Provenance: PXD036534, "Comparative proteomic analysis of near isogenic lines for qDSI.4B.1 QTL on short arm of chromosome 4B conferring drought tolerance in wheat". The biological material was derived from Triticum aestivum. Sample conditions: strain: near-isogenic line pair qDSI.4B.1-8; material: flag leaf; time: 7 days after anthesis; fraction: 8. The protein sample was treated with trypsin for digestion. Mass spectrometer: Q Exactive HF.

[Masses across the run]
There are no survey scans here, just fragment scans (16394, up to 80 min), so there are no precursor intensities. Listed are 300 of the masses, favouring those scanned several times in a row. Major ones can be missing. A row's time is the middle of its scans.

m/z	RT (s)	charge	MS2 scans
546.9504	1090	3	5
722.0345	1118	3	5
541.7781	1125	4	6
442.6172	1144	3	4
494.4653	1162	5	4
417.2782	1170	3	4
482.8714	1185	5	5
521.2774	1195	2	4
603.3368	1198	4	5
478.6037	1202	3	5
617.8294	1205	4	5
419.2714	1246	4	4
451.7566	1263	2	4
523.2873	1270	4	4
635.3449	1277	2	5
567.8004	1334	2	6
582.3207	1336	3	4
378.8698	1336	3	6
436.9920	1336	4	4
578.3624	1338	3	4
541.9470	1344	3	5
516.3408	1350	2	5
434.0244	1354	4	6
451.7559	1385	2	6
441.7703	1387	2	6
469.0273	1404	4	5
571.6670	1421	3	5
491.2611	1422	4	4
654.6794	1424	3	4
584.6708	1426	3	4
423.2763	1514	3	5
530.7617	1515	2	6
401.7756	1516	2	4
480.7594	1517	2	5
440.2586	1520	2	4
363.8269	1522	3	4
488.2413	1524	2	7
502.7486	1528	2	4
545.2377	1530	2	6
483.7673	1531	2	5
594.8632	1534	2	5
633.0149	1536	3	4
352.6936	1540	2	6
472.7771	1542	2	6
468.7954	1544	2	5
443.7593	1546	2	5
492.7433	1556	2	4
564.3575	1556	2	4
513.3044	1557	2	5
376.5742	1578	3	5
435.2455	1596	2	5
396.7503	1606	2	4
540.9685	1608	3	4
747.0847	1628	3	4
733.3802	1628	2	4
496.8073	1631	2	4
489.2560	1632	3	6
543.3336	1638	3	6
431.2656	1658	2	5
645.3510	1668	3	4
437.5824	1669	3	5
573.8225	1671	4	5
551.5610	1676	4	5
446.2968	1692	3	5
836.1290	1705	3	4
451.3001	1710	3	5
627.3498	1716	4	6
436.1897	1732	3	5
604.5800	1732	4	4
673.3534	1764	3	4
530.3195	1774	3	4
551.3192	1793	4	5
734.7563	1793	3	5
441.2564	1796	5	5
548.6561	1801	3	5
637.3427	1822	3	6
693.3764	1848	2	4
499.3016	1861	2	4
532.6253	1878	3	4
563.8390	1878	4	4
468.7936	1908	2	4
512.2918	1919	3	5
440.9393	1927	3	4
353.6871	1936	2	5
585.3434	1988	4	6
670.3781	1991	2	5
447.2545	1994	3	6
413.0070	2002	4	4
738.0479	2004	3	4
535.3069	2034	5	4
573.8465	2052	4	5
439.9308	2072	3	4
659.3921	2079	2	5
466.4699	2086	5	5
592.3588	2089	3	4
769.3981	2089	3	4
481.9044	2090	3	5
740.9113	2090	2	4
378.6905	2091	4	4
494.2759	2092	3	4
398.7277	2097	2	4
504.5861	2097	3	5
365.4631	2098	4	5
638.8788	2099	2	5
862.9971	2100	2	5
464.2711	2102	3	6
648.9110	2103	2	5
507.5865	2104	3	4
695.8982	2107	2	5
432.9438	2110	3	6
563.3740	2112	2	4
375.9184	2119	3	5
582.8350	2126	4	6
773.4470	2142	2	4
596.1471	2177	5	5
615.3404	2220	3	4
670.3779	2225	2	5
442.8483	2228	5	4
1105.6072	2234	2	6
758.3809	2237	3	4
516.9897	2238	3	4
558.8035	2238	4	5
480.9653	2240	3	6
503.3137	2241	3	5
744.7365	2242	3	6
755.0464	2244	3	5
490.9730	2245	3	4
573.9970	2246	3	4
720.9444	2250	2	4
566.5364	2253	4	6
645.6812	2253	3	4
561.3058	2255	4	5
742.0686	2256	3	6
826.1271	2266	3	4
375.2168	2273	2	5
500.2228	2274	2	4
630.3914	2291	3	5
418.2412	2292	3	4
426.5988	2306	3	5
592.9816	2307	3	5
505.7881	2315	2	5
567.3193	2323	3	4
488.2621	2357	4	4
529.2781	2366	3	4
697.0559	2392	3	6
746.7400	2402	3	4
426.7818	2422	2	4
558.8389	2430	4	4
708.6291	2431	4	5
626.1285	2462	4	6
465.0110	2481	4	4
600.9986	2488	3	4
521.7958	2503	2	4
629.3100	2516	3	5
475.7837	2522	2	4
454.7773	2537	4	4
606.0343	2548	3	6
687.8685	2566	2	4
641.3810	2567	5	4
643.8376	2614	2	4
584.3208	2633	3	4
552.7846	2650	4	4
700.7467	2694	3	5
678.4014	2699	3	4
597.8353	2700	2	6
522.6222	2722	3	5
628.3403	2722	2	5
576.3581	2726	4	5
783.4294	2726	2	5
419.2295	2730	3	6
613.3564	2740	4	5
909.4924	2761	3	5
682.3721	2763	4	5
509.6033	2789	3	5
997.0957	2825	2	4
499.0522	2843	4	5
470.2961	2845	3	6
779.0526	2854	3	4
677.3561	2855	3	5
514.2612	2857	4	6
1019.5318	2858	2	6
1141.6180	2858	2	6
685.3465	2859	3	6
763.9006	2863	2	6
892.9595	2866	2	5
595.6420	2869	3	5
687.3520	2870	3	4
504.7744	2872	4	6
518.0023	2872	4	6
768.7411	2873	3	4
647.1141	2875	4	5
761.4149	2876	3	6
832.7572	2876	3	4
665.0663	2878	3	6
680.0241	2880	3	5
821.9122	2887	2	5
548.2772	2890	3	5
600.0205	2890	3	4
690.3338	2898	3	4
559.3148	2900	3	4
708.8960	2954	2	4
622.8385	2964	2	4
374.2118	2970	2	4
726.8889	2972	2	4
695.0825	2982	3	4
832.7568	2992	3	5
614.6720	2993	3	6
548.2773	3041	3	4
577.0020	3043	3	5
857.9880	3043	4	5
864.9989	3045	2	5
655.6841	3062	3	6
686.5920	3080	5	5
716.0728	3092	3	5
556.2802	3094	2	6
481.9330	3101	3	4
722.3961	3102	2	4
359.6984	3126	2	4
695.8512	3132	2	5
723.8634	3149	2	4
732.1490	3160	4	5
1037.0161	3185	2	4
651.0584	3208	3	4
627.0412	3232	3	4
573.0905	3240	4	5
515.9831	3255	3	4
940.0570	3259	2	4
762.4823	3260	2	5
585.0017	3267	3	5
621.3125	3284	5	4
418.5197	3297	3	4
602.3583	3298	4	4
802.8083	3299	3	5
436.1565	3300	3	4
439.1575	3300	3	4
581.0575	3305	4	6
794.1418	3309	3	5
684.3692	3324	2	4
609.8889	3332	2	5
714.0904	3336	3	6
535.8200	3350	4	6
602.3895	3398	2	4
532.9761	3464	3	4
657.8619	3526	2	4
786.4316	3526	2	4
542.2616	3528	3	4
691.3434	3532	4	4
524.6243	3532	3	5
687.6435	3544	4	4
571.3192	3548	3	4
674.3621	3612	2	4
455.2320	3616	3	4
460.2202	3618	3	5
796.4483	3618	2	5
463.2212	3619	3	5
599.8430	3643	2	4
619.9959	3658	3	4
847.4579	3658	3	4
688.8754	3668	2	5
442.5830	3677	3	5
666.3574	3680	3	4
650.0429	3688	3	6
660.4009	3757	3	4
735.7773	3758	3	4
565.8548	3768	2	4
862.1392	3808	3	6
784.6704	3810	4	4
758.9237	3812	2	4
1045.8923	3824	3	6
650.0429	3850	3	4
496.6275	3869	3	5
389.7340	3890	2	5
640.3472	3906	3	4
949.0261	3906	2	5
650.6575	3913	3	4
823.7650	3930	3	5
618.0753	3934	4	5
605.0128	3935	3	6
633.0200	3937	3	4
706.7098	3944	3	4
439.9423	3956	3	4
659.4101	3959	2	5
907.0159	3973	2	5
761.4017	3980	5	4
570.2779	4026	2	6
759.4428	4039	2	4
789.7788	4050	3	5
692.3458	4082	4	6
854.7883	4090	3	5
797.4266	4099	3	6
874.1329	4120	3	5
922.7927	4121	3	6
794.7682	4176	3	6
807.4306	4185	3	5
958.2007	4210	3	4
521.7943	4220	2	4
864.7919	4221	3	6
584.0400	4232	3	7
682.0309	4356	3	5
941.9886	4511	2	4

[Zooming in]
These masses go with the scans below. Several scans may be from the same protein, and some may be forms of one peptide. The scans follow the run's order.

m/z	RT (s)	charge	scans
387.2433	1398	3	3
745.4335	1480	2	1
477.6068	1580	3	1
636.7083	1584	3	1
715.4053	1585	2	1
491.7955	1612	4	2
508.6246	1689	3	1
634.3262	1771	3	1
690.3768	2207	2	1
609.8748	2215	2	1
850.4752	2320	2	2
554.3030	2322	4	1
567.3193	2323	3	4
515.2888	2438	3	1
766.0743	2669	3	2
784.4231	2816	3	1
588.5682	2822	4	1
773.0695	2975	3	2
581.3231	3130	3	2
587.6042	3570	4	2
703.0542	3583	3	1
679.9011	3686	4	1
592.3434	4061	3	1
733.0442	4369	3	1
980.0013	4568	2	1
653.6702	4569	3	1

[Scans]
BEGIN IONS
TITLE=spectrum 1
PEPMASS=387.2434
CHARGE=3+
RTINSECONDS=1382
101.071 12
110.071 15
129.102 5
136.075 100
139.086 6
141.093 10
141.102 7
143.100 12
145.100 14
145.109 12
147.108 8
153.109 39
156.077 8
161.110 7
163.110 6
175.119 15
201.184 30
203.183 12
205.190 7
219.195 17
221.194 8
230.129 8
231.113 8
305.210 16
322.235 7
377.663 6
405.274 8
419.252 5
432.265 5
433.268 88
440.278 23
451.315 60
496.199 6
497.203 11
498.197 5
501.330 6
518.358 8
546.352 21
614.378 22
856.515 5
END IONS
Interpreted peaks: none
Leading candidate: no peptide assigned

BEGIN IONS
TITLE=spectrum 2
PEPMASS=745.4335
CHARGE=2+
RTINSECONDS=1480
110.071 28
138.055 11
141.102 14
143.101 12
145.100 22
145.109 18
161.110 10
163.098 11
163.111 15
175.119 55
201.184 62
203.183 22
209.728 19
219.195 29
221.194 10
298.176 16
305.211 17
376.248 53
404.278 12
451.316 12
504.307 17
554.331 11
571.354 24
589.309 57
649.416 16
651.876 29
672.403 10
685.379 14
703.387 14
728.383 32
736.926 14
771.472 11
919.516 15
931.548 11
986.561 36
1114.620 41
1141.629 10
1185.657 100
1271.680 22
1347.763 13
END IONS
Interpreted peaks:
mz,ion
175.119,y_1
571.354,y_5
672.403,y_6
771.472,y_7
986.561,y_10
1114.620,y_11
376.248,b_1
504.307,b_2
919.516,b_7
554.331,y_5-NH3
736.926,parent-NH3++
298.176,internal-VTP
305.211,whole tag
Leading candidate: (itraq8)-AQGSAVTPVTVR, 0.99

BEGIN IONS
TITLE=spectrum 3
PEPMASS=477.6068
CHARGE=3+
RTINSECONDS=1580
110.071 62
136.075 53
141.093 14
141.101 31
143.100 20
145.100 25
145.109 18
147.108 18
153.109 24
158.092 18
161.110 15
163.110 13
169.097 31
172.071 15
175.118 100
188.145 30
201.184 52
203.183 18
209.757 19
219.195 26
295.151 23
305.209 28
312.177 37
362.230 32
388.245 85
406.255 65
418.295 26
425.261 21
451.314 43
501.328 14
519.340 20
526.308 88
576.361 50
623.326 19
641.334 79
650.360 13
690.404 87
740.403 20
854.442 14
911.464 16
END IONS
Interpreted peaks:
mz,ion
175.118,y_1
312.177,y_2
425.261,y_3
526.308,y_4
641.334,y_5
740.403,y_6
854.442,y_7
911.464,y_8
406.255,b_1
519.340,b_2
576.361,b_3
690.404,b_4
158.092,y_1-NH3
295.151,y_2-NH3
623.326,y_5-H2O
501.328,b_2-H2O
172.071,internal-GN
110.071,imm H
305.209,whole tag
Leading candidate: (itraq8)-TLGNVDTLHR at M+1, 0.99

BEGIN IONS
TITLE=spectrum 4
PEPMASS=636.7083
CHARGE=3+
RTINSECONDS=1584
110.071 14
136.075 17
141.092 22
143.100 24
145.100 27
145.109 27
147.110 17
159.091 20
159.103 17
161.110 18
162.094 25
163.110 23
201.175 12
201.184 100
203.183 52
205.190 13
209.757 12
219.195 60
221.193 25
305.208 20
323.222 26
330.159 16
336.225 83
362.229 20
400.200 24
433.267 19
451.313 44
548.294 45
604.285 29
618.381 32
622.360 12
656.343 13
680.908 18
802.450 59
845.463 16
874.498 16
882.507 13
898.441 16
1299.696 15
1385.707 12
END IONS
Interpreted peaks:
mz,ion
451.313,y_1
680.908,y_5++
362.229,b_1
433.267,b_2
548.294,b_3
136.075,imm Y
159.091,imm W
305.208,whole tag
Leading candidate: (itraq8)-GADK(itraq8)QYWK(itraq8), 0.95

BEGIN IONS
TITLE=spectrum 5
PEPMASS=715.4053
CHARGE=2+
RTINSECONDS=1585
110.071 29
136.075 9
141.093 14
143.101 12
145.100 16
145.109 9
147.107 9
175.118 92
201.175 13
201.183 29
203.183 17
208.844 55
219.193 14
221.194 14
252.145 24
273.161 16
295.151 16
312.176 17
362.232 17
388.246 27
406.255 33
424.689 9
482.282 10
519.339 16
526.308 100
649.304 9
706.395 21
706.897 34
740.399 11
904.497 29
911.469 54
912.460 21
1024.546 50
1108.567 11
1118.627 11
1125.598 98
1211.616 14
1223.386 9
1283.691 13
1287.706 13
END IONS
Interpreted peaks:
mz,ion
175.118,y_1
312.176,y_2
526.308,y_4
740.399,y_6
911.469,y_8
1024.546,y_9
406.255,b_1
519.339,b_2
904.497,b_6
1118.627,b_8
295.151,y_2-NH3
706.395,parent-H2O++
706.897,parent-NH3++
110.071,imm H
Leading candidate: (itraq8)-TLGNVDTLHR, 0.99

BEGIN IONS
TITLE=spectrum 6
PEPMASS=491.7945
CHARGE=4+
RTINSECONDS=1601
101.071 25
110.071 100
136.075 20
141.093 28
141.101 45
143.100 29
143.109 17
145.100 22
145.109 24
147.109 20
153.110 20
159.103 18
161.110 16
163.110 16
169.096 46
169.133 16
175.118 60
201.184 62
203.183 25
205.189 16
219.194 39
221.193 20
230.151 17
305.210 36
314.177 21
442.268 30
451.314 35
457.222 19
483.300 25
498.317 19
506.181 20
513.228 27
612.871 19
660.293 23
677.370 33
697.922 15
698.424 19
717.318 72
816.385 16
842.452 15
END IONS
Interpreted peaks:
mz,ion
175.118,y_1
498.317,y_5++
612.871,y_7++
697.922,y_9++
442.268,b_1
314.177,b_3++
101.071,imm Q
110.071,imm H
305.210,whole tag
698.424,y_9++ isotope
Leading candidate: (itraq8)-HQGITQLK(itraq8)FQR, 0.99

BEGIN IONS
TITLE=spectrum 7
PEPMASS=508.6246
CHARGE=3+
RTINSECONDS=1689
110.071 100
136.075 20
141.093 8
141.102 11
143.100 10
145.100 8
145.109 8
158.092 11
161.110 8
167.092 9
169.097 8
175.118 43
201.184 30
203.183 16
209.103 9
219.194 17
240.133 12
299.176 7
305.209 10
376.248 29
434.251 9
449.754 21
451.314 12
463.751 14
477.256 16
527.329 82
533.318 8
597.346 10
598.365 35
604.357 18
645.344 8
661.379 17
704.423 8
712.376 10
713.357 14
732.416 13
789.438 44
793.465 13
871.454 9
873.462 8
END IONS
Interpreted peaks:
mz,ion
175.118,y_1
527.329,y_5
598.365,y_6
376.248,b_1
604.357,b_3
661.379,b_4
732.416,b_5
789.438,b_6
463.751,b_7++
158.092,y_1-NH3
704.423,a_5
141.102,internal-AP-CO
169.097,internal-AP
209.103,internal-HA
240.133,internal-APA
110.071,imm H
305.209,whole tag
Leading candidate: (itraq8)-ALDGAGHAPAALR, 0.99

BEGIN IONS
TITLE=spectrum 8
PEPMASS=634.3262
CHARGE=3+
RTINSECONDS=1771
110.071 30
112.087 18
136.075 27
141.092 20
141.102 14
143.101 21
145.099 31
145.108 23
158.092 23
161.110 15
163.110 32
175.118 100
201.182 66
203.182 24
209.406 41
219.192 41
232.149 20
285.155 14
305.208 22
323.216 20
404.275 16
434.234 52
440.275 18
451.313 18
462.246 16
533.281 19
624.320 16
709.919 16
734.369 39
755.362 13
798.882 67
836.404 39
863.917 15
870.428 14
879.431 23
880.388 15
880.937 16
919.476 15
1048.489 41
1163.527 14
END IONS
Interpreted peaks:
mz,ion
175.118,y_1
434.234,y_4
836.404,y_8
1048.489,y_10
755.362,y_14++
533.281,b_7++
734.369,b_11++
863.917,b_14++
158.092,y_1-NH3
462.246,internal-AFSR
112.087,imm R-NH3
Leading candidate: (itraq8)-SAFSRPDSLSDATSR, 0.90

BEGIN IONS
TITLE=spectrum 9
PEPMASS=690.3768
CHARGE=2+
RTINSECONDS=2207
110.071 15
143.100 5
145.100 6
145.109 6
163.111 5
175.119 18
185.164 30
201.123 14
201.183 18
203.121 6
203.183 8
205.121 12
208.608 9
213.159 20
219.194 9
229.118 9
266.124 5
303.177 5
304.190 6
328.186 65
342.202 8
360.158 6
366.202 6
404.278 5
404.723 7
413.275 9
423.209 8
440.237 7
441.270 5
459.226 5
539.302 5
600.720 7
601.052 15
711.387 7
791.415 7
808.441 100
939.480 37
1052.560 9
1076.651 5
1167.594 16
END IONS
Interpreted peaks:
mz,ion
175.119,y_1
303.177,y_2
440.237,y_3
539.302,y_4
711.387,y_6
808.441,y_7
404.723,y_7++
939.480,y_8
1052.560,y_9
1167.594,y_10
213.159,b_2
328.186,b_3
441.270,b_4
423.209,y_3-NH3
791.415,y_7-NH3
185.164,a_2
413.275,a_4
201.123,internal-LD-CO
229.118,internal-LD
266.124,internal-HQ
342.202,internal-LDI
360.158,internal-DIM
110.071,imm H
Leading candidate: VLDIMPTAVHQR, 0.99

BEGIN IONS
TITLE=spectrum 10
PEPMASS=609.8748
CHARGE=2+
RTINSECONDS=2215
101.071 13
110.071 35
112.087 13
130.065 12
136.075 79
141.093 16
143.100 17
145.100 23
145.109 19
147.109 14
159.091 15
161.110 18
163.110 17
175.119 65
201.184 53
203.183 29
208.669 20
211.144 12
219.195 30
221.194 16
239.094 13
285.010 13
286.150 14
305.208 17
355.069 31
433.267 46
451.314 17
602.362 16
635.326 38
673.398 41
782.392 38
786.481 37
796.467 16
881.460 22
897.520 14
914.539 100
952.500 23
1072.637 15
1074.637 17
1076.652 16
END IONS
Interpreted peaks:
mz,ion
175.119,y_1
602.362,y_5
673.398,y_6
786.481,y_7
433.267,b_1
286.150,y_2-NH3
101.071,imm Q
112.087,imm R-NH3
Leading candidate: (itraq8)-QIASLVQR, 0.99

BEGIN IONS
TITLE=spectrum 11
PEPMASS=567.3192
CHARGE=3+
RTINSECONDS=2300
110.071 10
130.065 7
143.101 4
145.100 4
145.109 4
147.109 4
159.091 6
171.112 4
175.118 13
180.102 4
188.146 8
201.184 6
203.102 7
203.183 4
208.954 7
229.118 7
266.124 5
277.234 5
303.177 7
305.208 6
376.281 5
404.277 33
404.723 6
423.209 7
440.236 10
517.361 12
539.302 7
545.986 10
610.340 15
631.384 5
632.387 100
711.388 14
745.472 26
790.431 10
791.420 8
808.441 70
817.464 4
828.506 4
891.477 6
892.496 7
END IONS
Relative to scan 9, this peptide measures about 320.20 Da heavier. Recurring here: that scan's y_1, y_2, y_3, y_4, y_6, y_7 and y_7++.
Interpreted peaks:
mz,ion
175.118,y_1
303.177,y_2
440.236,y_3
539.302,y_4
610.340,y_5
711.388,y_6
808.441,y_7
404.723,y_7++
404.277,b_1
517.361,b_2
632.387,b_3
745.472,b_4
423.209,y_3-NH3
790.431,y_7-H2O
791.420,y_7-NH3
891.477,y_8-CH4SO
828.506,b_5-CH4SO
376.281,a_1
545.986,parent-CH4SO+++
171.112,internal-AV
229.118,internal-LD
266.124,internal-HQ
110.071,imm H
Leading candidate: (itraq8)-VLDIM(ox)PTAVHQR, 0.99

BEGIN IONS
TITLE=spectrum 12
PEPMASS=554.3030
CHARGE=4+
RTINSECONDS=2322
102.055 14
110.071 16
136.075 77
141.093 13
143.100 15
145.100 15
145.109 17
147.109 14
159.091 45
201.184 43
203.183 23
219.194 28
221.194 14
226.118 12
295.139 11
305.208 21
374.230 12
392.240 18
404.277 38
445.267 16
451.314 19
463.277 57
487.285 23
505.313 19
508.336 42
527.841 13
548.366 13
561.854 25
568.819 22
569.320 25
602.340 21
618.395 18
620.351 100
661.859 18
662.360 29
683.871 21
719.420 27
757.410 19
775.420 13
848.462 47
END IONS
Interpreted peaks: none
Leading candidate: unassigned

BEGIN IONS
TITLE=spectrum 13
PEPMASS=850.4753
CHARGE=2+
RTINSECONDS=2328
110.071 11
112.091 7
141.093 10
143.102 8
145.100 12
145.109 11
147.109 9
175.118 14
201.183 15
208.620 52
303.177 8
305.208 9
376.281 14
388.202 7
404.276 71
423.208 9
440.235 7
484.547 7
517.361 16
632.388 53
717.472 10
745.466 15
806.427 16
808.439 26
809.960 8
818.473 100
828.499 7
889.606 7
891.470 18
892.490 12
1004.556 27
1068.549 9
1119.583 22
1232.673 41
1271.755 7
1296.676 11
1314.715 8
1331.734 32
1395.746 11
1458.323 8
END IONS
Same neutral mass as scan 11, at another charge and at about the same time. Shared peaks include that scan's b_1, b_2, b_3, b_4, y_1, y_2, y_3 and y_7.
Interpreted peaks:
mz,ion
175.118,y_1
303.177,y_2
440.235,y_3
808.439,y_7
1068.549,y_9
1296.676,y_11
404.276,b_1
517.361,b_2
632.388,b_3
745.466,b_4
423.208,y_3-NH3
891.470,y_8-CH4SO
1004.556,y_9-CH4SO
1119.583,y_10-CH4SO
1232.673,y_11-CH4SO
376.281,a_1
818.473,parent-CH4SO++
110.071,imm H
Leading candidate: (itraq8)-VLDIM(ox)PTAVHQR, 0.99

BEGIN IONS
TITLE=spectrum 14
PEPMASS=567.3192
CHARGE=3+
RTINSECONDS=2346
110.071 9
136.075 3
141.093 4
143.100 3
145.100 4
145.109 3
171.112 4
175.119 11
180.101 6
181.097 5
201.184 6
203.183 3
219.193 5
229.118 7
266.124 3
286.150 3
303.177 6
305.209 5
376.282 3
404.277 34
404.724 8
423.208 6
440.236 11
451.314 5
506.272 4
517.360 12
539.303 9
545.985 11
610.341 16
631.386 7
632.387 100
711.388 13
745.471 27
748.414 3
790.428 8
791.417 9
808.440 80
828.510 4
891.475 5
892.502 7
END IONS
The same precursor as scan 11. The peaks in common include that scan's y_1, y_2, y_3, y_4, y_5, y_6, y_7 and y_7++.
Interpreted peaks:
mz,ion
175.119,y_1
303.177,y_2
440.236,y_3
539.303,y_4
610.341,y_5
711.388,y_6
808.440,y_7
404.724,y_7++
404.277,b_1
517.360,b_2
632.387,b_3
745.471,b_4
892.502,b_5
286.150,y_2-NH3
423.208,y_3-NH3
790.428,y_7-H2O
791.417,y_7-NH3
891.475,y_8-CH4SO
828.510,b_5-CH4SO
376.282,a_1
545.985,parent-CH4SO+++
171.112,internal-AV
229.118,internal-LD
266.124,internal-HQ
506.272,internal-PTAVH
110.071,imm H
Leading candidate: (itraq8)-VLDIM(ox)PTAVHQR, 0.99

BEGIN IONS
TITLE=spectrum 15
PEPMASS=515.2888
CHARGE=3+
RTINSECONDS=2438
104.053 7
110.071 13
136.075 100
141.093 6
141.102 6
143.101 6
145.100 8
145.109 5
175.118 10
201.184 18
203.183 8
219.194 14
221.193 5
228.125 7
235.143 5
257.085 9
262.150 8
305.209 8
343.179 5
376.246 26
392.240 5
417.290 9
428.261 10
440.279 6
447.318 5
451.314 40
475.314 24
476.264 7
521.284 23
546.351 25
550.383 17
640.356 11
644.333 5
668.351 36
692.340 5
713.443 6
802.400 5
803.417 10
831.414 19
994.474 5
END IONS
Interpreted peaks:
mz,ion
451.314,y_1
550.383,y_2
713.443,y_3
392.240,b_1
521.284,b_2
668.351,b_3
831.414,b_4
994.474,b_5
640.356,a_3
803.417,a_4
136.075,imm Y
305.209,whole tag
Leading candidate: (itraq8)-SEFYYVK(itraq8), 0.90

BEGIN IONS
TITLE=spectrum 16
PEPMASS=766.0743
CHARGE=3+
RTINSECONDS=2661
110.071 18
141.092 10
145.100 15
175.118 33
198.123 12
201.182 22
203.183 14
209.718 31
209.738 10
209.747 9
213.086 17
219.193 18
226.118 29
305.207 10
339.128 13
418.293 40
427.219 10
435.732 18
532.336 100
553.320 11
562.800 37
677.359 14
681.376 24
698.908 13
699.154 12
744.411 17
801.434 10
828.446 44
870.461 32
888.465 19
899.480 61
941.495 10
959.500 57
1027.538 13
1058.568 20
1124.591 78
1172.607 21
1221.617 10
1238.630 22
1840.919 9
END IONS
Interpreted peaks:
mz,ion
175.118,y_1
553.320,y_4
681.376,y_5
828.446,y_6
899.480,y_7
1027.538,y_8
1124.591,y_9
562.800,y_9++
1238.630,y_10
418.293,b_1
532.336,b_2
744.411,b_4
801.434,b_5
888.465,b_6
959.500,b_7
1058.568,b_8
1172.607,b_9
1221.617,y_10-NH3
870.461,b_6-H2O
941.495,b_7-H2O
198.123,internal-PQ-CO
213.086,internal-PD
226.118,internal-PQ
110.071,imm H
Leading candidate: (itraq8)-LNPDGSAVNPQAFQQHIR, 0.99

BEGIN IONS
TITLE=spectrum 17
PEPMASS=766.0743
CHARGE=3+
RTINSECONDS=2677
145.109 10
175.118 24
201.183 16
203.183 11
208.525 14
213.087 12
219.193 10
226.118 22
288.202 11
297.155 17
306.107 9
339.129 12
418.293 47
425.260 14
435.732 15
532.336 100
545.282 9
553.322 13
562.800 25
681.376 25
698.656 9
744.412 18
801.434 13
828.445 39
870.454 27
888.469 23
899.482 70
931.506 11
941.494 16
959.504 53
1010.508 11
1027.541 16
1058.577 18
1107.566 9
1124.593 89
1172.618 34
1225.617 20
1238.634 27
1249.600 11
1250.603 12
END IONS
The same precursor as scan 16 and at about the same time. The peaks in common include that scan's y_4, y_5, y_6, y_7, y_8, y_9, y_9++ and y_10.
Interpreted peaks:
mz,ion
175.118,y_1
288.202,y_2
425.260,y_3
553.322,y_4
681.376,y_5
828.445,y_6
899.482,y_7
1027.541,y_8
1124.593,y_9
562.800,y_9++
1238.634,y_10
418.293,b_1
532.336,b_2
744.412,b_4
801.434,b_5
888.469,b_6
959.504,b_7
1058.577,b_8
1172.618,b_9
1010.508,y_8-NH3
1107.566,y_9-NH3
870.454,b_6-H2O
941.494,b_7-H2O
931.506,a_7
213.087,internal-PD
226.118,internal-PQ
297.155,internal-PQA
Leading candidate: (itraq8)-LNPDGSAVNPQAFQQHIR, 0.99

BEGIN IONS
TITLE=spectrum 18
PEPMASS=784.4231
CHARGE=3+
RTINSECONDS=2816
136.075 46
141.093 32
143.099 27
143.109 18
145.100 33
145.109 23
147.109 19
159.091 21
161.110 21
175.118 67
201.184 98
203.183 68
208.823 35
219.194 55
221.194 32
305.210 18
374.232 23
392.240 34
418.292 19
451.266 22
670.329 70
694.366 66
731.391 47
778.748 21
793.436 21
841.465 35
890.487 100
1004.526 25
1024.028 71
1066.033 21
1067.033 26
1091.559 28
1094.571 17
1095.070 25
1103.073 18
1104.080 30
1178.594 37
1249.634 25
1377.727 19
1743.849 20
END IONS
Interpreted peaks:
mz,ion
175.118,y_1
451.266,y_3
694.366,y_5
793.436,y_6
890.487,y_7
1004.526,y_8
1091.559,y_9
1178.594,y_10
1249.634,y_11
841.465,y_12++
392.240,b_1
670.329,b_3
731.391,b_8++
1024.028,b_13-NH3++
778.748,parent-NH3+++
136.075,imm Y
159.091,imm W
305.210,whole tag
Leading candidate: (itraq8)-SYDK(itraq8)ASSNPVGWYIR, 0.99

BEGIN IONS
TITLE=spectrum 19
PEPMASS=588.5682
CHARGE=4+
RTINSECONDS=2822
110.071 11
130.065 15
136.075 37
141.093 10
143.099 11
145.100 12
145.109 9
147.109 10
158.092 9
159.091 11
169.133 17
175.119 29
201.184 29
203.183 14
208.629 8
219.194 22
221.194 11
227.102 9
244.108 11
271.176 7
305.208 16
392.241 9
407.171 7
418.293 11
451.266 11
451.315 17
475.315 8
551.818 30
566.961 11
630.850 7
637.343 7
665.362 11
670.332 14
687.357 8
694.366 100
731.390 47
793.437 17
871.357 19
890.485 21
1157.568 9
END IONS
The same neutral mass as scan 18, in a different charge state and at about the same time. The peaks in common include scan 18's b_1, b_3, b_8++, y_1, y_3, y_5, y_6 and y_7.
Interpreted peaks:
mz,ion
175.119,y_1
451.266,y_3
637.343,y_4
694.366,y_5
793.437,y_6
890.485,y_7
392.241,b_1
670.332,b_3
551.818,b_4++
630.850,b_6++
731.390,b_8++
158.092,y_1-NH3
271.176,y_2-NH3
665.362,b_7-H2O++
244.108,internal-GW
407.171,internal-GWY
136.075,imm Y
159.091,imm W
Leading candidate: (itraq8)-SYDK(itraq8)ASSNPVGWYIR, 0.99

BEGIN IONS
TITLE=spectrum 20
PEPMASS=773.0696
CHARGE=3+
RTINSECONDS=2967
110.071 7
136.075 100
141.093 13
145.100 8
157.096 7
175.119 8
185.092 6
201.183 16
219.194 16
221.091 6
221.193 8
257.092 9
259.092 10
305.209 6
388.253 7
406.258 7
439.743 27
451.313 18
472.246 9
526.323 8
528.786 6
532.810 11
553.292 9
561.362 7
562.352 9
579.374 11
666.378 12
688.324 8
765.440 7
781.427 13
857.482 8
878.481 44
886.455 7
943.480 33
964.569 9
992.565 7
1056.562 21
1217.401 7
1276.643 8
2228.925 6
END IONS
Interpreted peaks:
mz,ion
451.313,y_1
579.374,y_2
781.427,y_4
878.481,y_5
439.743,y_5++
406.258,b_1
553.292,b_2
666.378,b_3
886.455,b_5
943.480,b_6
1056.562,b_7
1276.643,b_9
561.362,y_2-H2O
562.352,y_2-NH3
765.440,b_4-CH4SO
992.565,b_7-CH4SO
157.096,internal-PS-CO
185.092,internal-PS
221.091,internal-YG
136.075,imm Y
305.209,whole tag
Leading candidate: (itraq8)-TM(ox)LYGGIYGYPSDQK(itraq8), 0.99

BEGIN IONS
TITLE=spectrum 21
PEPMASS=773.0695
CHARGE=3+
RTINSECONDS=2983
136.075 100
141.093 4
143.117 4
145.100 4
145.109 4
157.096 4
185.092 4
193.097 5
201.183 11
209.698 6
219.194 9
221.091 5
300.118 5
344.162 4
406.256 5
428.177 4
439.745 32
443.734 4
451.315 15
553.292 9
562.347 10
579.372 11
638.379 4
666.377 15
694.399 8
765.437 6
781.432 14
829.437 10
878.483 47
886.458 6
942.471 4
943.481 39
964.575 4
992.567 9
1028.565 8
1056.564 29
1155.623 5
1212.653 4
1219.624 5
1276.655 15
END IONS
The same precursor as scan 20 and at about the same time. Shared peaks include that scan's b_6, b_7, b_9, y_1, y_2, y_4, y_5 and y_5++.
Interpreted peaks:
mz,ion
451.315,y_1
579.372,y_2
694.399,y_3
781.432,y_4
878.483,y_5
439.745,y_5++
406.256,b_1
553.292,b_2
666.377,b_3
829.437,b_4
886.458,b_5
943.481,b_6
1056.564,b_7
1219.624,b_8
1276.655,b_9
562.347,y_2-NH3
765.437,b_4-CH4SO
992.567,b_7-CH4SO
1155.623,b_8-CH4SO
1212.653,b_9-CH4SO
638.379,a_3
1028.565,a_7
157.096,internal-PS-CO
185.092,internal-PS
193.097,internal-YG-CO
221.091,internal-YG
300.118,internal-PSD
428.177,internal-PSDQ
136.075,imm Y
Leading candidate: (itraq8)-TM(ox)LYGGIYGYPSDQK(itraq8), 0.99

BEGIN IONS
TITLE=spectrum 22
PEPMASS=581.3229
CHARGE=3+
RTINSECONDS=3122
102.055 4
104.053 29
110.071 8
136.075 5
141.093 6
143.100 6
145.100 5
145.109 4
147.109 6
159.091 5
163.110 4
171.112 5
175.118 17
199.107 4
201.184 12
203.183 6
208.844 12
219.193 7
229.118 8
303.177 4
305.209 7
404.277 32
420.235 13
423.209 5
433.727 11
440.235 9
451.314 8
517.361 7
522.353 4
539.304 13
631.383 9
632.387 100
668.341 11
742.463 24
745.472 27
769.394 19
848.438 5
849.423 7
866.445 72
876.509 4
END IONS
Interpreted peaks:
mz,ion
175.118,y_1
303.177,y_2
440.235,y_3
539.304,y_4
668.341,y_5
769.394,y_6
866.445,y_7
433.727,y_7++
404.277,b_1
517.361,b_2
632.387,b_3
745.472,b_4
876.509,b_5
423.209,y_3-NH3
848.438,y_7-H2O
849.423,y_7-NH3
171.112,internal-PT-CO
199.107,internal-PT
229.118,internal-LD
102.055,imm E
104.053,imm M
110.071,imm H
305.209,whole tag
Leading candidate: (itraq8)-VLDIMPTEVHQR, 0.99

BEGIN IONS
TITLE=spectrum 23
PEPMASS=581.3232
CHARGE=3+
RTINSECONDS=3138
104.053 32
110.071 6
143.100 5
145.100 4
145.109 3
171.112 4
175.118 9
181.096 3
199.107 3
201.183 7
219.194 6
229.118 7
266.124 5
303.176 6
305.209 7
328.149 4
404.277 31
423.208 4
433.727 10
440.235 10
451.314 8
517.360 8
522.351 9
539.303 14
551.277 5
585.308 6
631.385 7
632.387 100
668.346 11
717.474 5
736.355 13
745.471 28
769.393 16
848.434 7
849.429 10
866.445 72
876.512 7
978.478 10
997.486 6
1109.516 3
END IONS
Same precursor as scan 22 and at about the same time. Shared peaks include scan 22's y_1, y_2, y_3, y_4, y_5, y_6, y_7 and y_7++.
Interpreted peaks:
mz,ion
175.118,y_1
303.176,y_2
440.235,y_3
539.303,y_4
668.346,y_5
769.393,y_6
866.445,y_7
433.727,y_7++
997.486,y_8
404.277,b_1
517.360,b_2
632.387,b_3
745.471,b_4
876.512,b_5
423.208,y_3-NH3
848.434,y_7-H2O
717.474,a_4
171.112,internal-PT-CO
181.096,internal-PT-H2O
199.107,internal-PT
229.118,internal-LD
266.124,internal-HQ
328.149,internal-PTE
104.053,imm M
110.071,imm H
305.209,whole tag
Leading candidate: (itraq8)-VLDIMPTEVHQR, 0.99

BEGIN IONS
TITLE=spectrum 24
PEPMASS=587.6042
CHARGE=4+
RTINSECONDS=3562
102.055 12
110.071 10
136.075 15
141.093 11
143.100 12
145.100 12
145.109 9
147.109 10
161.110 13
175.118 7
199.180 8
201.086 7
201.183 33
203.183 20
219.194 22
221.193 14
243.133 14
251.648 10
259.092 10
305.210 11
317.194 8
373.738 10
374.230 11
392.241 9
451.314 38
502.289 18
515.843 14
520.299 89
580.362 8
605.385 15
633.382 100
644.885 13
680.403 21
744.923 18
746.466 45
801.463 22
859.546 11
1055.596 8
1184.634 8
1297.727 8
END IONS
Interpreted peaks:
mz,ion
451.314,y_1
515.843,y_3++
580.362,y_4++
644.885,y_5++
680.403,y_6++
744.923,y_7++
801.463,y_8++
392.241,b_1
520.299,b_2
633.382,b_3
746.466,b_4
859.546,b_5
502.289,b_2-H2O
605.385,a_3
201.086,internal-EA
243.133,internal-LE
259.092,internal-EE
102.055,imm E
305.210,whole tag
Leading candidate: (itraq8)-SQIILEAEEFK(itraq8)K(itraq8), 0.99

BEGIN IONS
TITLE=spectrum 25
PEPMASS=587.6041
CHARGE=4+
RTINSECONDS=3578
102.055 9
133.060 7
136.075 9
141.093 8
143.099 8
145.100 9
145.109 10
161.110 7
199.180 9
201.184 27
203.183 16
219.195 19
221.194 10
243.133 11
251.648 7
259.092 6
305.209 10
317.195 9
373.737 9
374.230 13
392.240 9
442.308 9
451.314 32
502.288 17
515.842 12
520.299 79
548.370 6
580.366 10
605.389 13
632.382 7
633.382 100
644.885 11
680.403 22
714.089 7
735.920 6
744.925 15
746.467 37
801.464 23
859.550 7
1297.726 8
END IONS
The same precursor as scan 24 and at about the same time. Shared peaks include that scan's b_5, y_1, y_3++, y_4++, y_5++, y_6++, y_7++ and y_8++.
Interpreted peaks:
mz,ion
451.314,y_1
442.308,y_2++
515.842,y_3++
580.366,y_4++
644.885,y_5++
680.403,y_6++
744.925,y_7++
801.464,y_8++
392.240,b_1
520.299,b_2
633.382,b_3
746.467,b_4
859.550,b_5
735.920,y_7-H2O++
502.288,b_2-H2O
605.389,a_3
243.133,internal-LE
259.092,internal-EE
102.055,imm E
305.209,whole tag
Leading candidate: (itraq8)-SQIILEAEEFK(itraq8)K(itraq8), 0.99

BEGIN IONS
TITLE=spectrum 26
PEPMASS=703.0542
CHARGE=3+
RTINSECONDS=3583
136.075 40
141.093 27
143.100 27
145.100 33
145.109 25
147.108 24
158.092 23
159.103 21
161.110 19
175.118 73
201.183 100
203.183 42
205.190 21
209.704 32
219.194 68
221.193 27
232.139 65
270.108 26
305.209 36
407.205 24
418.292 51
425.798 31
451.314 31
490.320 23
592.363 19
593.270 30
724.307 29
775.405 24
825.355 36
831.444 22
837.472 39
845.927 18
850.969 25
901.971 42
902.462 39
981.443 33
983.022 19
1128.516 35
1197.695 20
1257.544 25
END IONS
Interpreted peaks:
mz,ion
175.118,y_1
407.205,y_3
593.270,y_5
724.307,y_6
825.355,y_7
981.443,y_9
1128.516,y_10
1257.544,y_11
418.292,b_1
425.798,b_2++
490.320,b_3++
592.363,b_5++
850.969,b_10++
158.092,y_1-NH3
305.209,whole tag
Leading candidate: (itraq8)-LK(itraq8)EFGVTMGEMTR, 0.99

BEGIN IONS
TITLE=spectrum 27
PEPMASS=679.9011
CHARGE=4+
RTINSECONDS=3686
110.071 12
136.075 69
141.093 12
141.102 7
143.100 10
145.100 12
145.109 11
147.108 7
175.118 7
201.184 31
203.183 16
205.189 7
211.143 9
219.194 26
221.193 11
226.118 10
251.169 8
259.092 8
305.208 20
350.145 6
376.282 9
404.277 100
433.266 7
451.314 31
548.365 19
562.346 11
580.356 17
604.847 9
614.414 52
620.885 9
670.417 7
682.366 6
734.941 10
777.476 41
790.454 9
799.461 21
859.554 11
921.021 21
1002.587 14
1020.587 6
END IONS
Interpreted peaks:
mz,ion
451.314,y_1
580.356,y_2
620.885,y_5++
670.417,y_6++
734.941,y_7++
799.461,y_8++
921.021,y_11++
404.277,b_1
614.414,b_3
777.476,b_4
1020.587,b_7
562.346,y_2-H2O
790.454,y_8-H2O++
1002.587,b_7-H2O
376.282,a_1
211.143,internal-PL
259.092,internal-EE
136.075,imm Y
305.208,whole tag
Leading candidate: (itraq8)-VPLYVGSVEEVEK(itraq8)VEK(itraq8), 0.99

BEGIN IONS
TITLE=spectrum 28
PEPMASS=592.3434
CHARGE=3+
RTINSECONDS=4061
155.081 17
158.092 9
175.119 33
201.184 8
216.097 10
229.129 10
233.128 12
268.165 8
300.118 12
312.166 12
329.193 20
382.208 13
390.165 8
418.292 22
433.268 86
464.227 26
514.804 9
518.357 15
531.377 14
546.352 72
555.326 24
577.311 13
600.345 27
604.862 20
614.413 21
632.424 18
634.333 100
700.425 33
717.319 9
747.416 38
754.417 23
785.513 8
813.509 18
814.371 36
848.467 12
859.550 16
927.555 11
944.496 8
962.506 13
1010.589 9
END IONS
Interpreted peaks:
mz,ion
175.119,y_1
464.227,y_4
577.311,y_5
634.333,y_6
747.416,y_7
848.467,y_8
962.506,y_9
433.268,b_1
546.352,b_2
700.425,b_4
813.509,b_5
927.555,b_6
158.092,y_1-NH3
229.129,y_2-NH3
944.496,y_9-H2O
1010.589,b_7-H2O
518.357,a_2
785.513,a_5
155.081,internal-PG
216.097,internal-NT
268.165,internal-LPG
382.208,internal-PGLN
Leading candidate: (itraq8)-QLPGLNTLGISMAR, 0.99

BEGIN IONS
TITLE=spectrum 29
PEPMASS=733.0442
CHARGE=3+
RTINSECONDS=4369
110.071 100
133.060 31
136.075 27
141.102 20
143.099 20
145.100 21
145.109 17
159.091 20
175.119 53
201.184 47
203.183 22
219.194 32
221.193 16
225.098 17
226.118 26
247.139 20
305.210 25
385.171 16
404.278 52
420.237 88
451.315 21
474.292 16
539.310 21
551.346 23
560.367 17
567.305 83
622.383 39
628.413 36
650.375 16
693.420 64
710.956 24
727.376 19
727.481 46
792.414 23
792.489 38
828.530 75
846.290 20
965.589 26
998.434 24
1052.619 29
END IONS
Interpreted peaks:
mz,ion
175.119,y_1
628.413,y_5
727.481,y_6
828.530,y_7
965.589,y_8
1052.619,y_9
420.237,b_1
567.305,b_2
792.414,b_4
998.434,b_6
474.292,y_8-H2O++
539.310,a_2
225.098,internal-SH
226.118,internal-PQ
110.071,imm H
305.210,whole tag
Leading candidate: (itraq8)-DFPQC(mmts)GFSHTVVQILR, 0.99

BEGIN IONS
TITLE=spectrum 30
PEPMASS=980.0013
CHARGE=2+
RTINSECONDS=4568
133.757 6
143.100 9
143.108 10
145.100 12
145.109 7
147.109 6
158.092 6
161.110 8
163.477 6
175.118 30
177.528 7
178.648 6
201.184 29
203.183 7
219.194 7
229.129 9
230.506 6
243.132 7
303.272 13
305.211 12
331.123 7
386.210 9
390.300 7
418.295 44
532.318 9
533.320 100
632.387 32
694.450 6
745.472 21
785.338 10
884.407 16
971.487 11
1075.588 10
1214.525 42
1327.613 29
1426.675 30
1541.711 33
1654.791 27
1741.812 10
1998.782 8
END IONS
Interpreted peaks:
mz,ion
175.118,y_1
785.338,y_6
884.407,y_7
1214.525,y_10
1327.613,y_11
1426.675,y_12
1541.711,y_13
418.295,b_1
533.320,b_2
632.387,b_3
745.472,b_4
1075.588,b_7
158.092,y_1-NH3
390.300,a_1
971.487,parent-NH3++
331.123,internal-SNE
305.211,whole tag
Leading candidate: (itraq8)-LDVISNEVFSNC(mmts)LR, 0.99

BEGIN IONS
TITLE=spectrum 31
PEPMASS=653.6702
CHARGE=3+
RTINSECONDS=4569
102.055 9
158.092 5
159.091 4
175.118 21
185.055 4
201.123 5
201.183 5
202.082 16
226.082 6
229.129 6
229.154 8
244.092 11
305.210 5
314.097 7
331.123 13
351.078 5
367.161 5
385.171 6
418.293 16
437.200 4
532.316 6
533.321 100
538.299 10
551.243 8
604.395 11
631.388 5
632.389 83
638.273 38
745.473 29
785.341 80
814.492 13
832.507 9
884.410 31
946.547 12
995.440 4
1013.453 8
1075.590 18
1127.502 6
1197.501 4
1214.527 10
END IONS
The same neutral mass as scan 30, at another charge and at about the same time. The peaks in common include scan 30's b_2, b_3, b_4, b_7, y_1, y_6, y_7 and y_10.
Interpreted peaks:
mz,ion
175.118,y_1
437.200,y_3
551.243,y_4
638.273,y_5
785.341,y_6
884.410,y_7
1013.453,y_8
1127.502,y_9
1214.527,y_10
418.293,b_1
533.321,b_2
632.389,b_3
745.473,b_4
832.507,b_5
946.547,b_6
1075.590,b_7
158.092,y_1-NH3
995.440,y_8-H2O
1197.501,y_10-NH3
814.492,b_5-H2O
604.395,a_3
201.123,internal-IS
202.082,internal-SN
226.082,internal-NE-H2O
244.092,internal-NE
331.123,internal-SNE
351.078,internal-SNC(mmts)
102.055,imm E
305.210,whole tag
Leading candidate: (itraq8)-LDVISNEVFSNC(mmts)LR, 0.99

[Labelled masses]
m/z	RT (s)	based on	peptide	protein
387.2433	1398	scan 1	unknown	-
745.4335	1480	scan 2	(itraq8)-AQGSAVTPVTVR	Germin-like protein (A0A9R1EXC7)
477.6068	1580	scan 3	(itraq8)-TLGNVDTLHR at M+1	4a-hydroxytetrahydrobiopterin dehydratase (A0A3B6U6R2)
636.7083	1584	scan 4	(itraq8)-GADK(itraq8)QYWK(itraq8)	Clathrin light chain (A0A140IJX4)
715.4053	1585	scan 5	(itraq8)-TLGNVDTLHR	4a-hydroxytetrahydrobiopterin dehydratase (A0A3B6U6R2)
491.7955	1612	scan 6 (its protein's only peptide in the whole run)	(itraq8)-HQGITQLK(itraq8)FQR	Ribosomal protein L15 (A0A9R1KZ79) (rests on one peptide)
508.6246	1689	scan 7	(itraq8)-ALDGAGHAPAALR	4a-hydroxytetrahydrobiopterin dehydratase (A0A3B6U6R2)
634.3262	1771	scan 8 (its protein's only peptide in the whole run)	(itraq8)-SAFSRPDSLSDATSR	PRA1 family protein (A0A3B5Y414) (rests on one peptide)
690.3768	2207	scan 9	VLDIMPTAVHQR	FBP
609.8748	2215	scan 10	(itraq8)-QIASLVQR	FBP
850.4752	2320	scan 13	(itraq8)-VLDIM(ox)PTAVHQR	FBP
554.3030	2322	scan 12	unknown	-
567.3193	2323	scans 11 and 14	(itraq8)-VLDIM(ox)PTAVHQR	FBP
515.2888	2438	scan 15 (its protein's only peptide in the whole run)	(itraq8)-SEFYYVK(itraq8)	Uncharacterized protein (A0A3B6NU70) (rests on one peptide)
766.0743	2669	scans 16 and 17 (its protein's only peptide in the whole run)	(itraq8)-LNPDGSAVNPQAFQQHIR	DNA damage-inducible protein 1 (A0A3B6NNR5) (rests on one peptide)
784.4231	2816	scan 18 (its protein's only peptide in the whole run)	(itraq8)-SYDK(itraq8)ASSNPVGWYIR	Peptidase M48 domain-containing protein (A0A9R1JSJ2) (rests on one peptide)
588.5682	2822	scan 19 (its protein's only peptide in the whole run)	(itraq8)-SYDK(itraq8)ASSNPVGWYIR	Peptidase M48 domain-containing protein (A0A9R1JSJ2) (rests on one peptide)
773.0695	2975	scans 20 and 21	(itraq8)-TM(ox)LYGGIYGYPSDQK(itraq8)	FBP
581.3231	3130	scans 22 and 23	(itraq8)-VLDIMPTEVHQR	a variant or close relative of FBP
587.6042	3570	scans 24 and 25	(itraq8)-SQIILEAEEFK(itraq8)K(itraq8)	Clathrin light chain (A0A140IJX4)
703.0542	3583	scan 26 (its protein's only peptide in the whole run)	(itraq8)-LK(itraq8)EFGVTMGEMTR	Stromal processing peptidase, chloroplastic (A0A9R1N749) (rests on one peptide)
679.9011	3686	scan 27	(itraq8)-VPLYVGSVEEVEK(itraq8)VEK(itraq8)	FBP
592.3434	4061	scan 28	(itraq8)-QLPGLNTLGISMAR	Germin-like protein (A0A9R1EXC7)
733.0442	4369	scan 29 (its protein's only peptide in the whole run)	(itraq8)-DFPQC(mmts)GFSHTVVQILR	Glutaredoxin domain-containing protein (A0A9R1KWY4) (rests on one peptide)
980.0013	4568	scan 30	(itraq8)-LDVISNEVFSNC(mmts)LR	FBP
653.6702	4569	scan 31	(itraq8)-LDVISNEVFSNC(mmts)LR	FBP

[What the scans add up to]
- Scans 2 and 28: 2 peptides of Germin-like protein (CAMPLR22A2D_LOCUS4591, A0A9R1EXC7). These scans cover residues 76-101 of its 270 residues.
- Scans 3, 5 and 7: 2 peptides of 4a-hydroxytetrahydrobiopterin dehydratase (LOC123099184, A0A3B6U6R2). These scans cover residues 72-81 and 156-168 of its 215 residues.
- Scans 4, 24 and 25: 2 peptides of Clathrin light chain (A0A140IJX4). These scans cover residues 129-140 and 174-181 of its 311 residues.
- Scans 9, 10, 11, 13, 14, 20, 21, 22, 23, 27, 30 and 31: 6 peptides of Fructose-1,6-bisphosphatase, chloroplastic (FBP, P09195) or of its close relatives.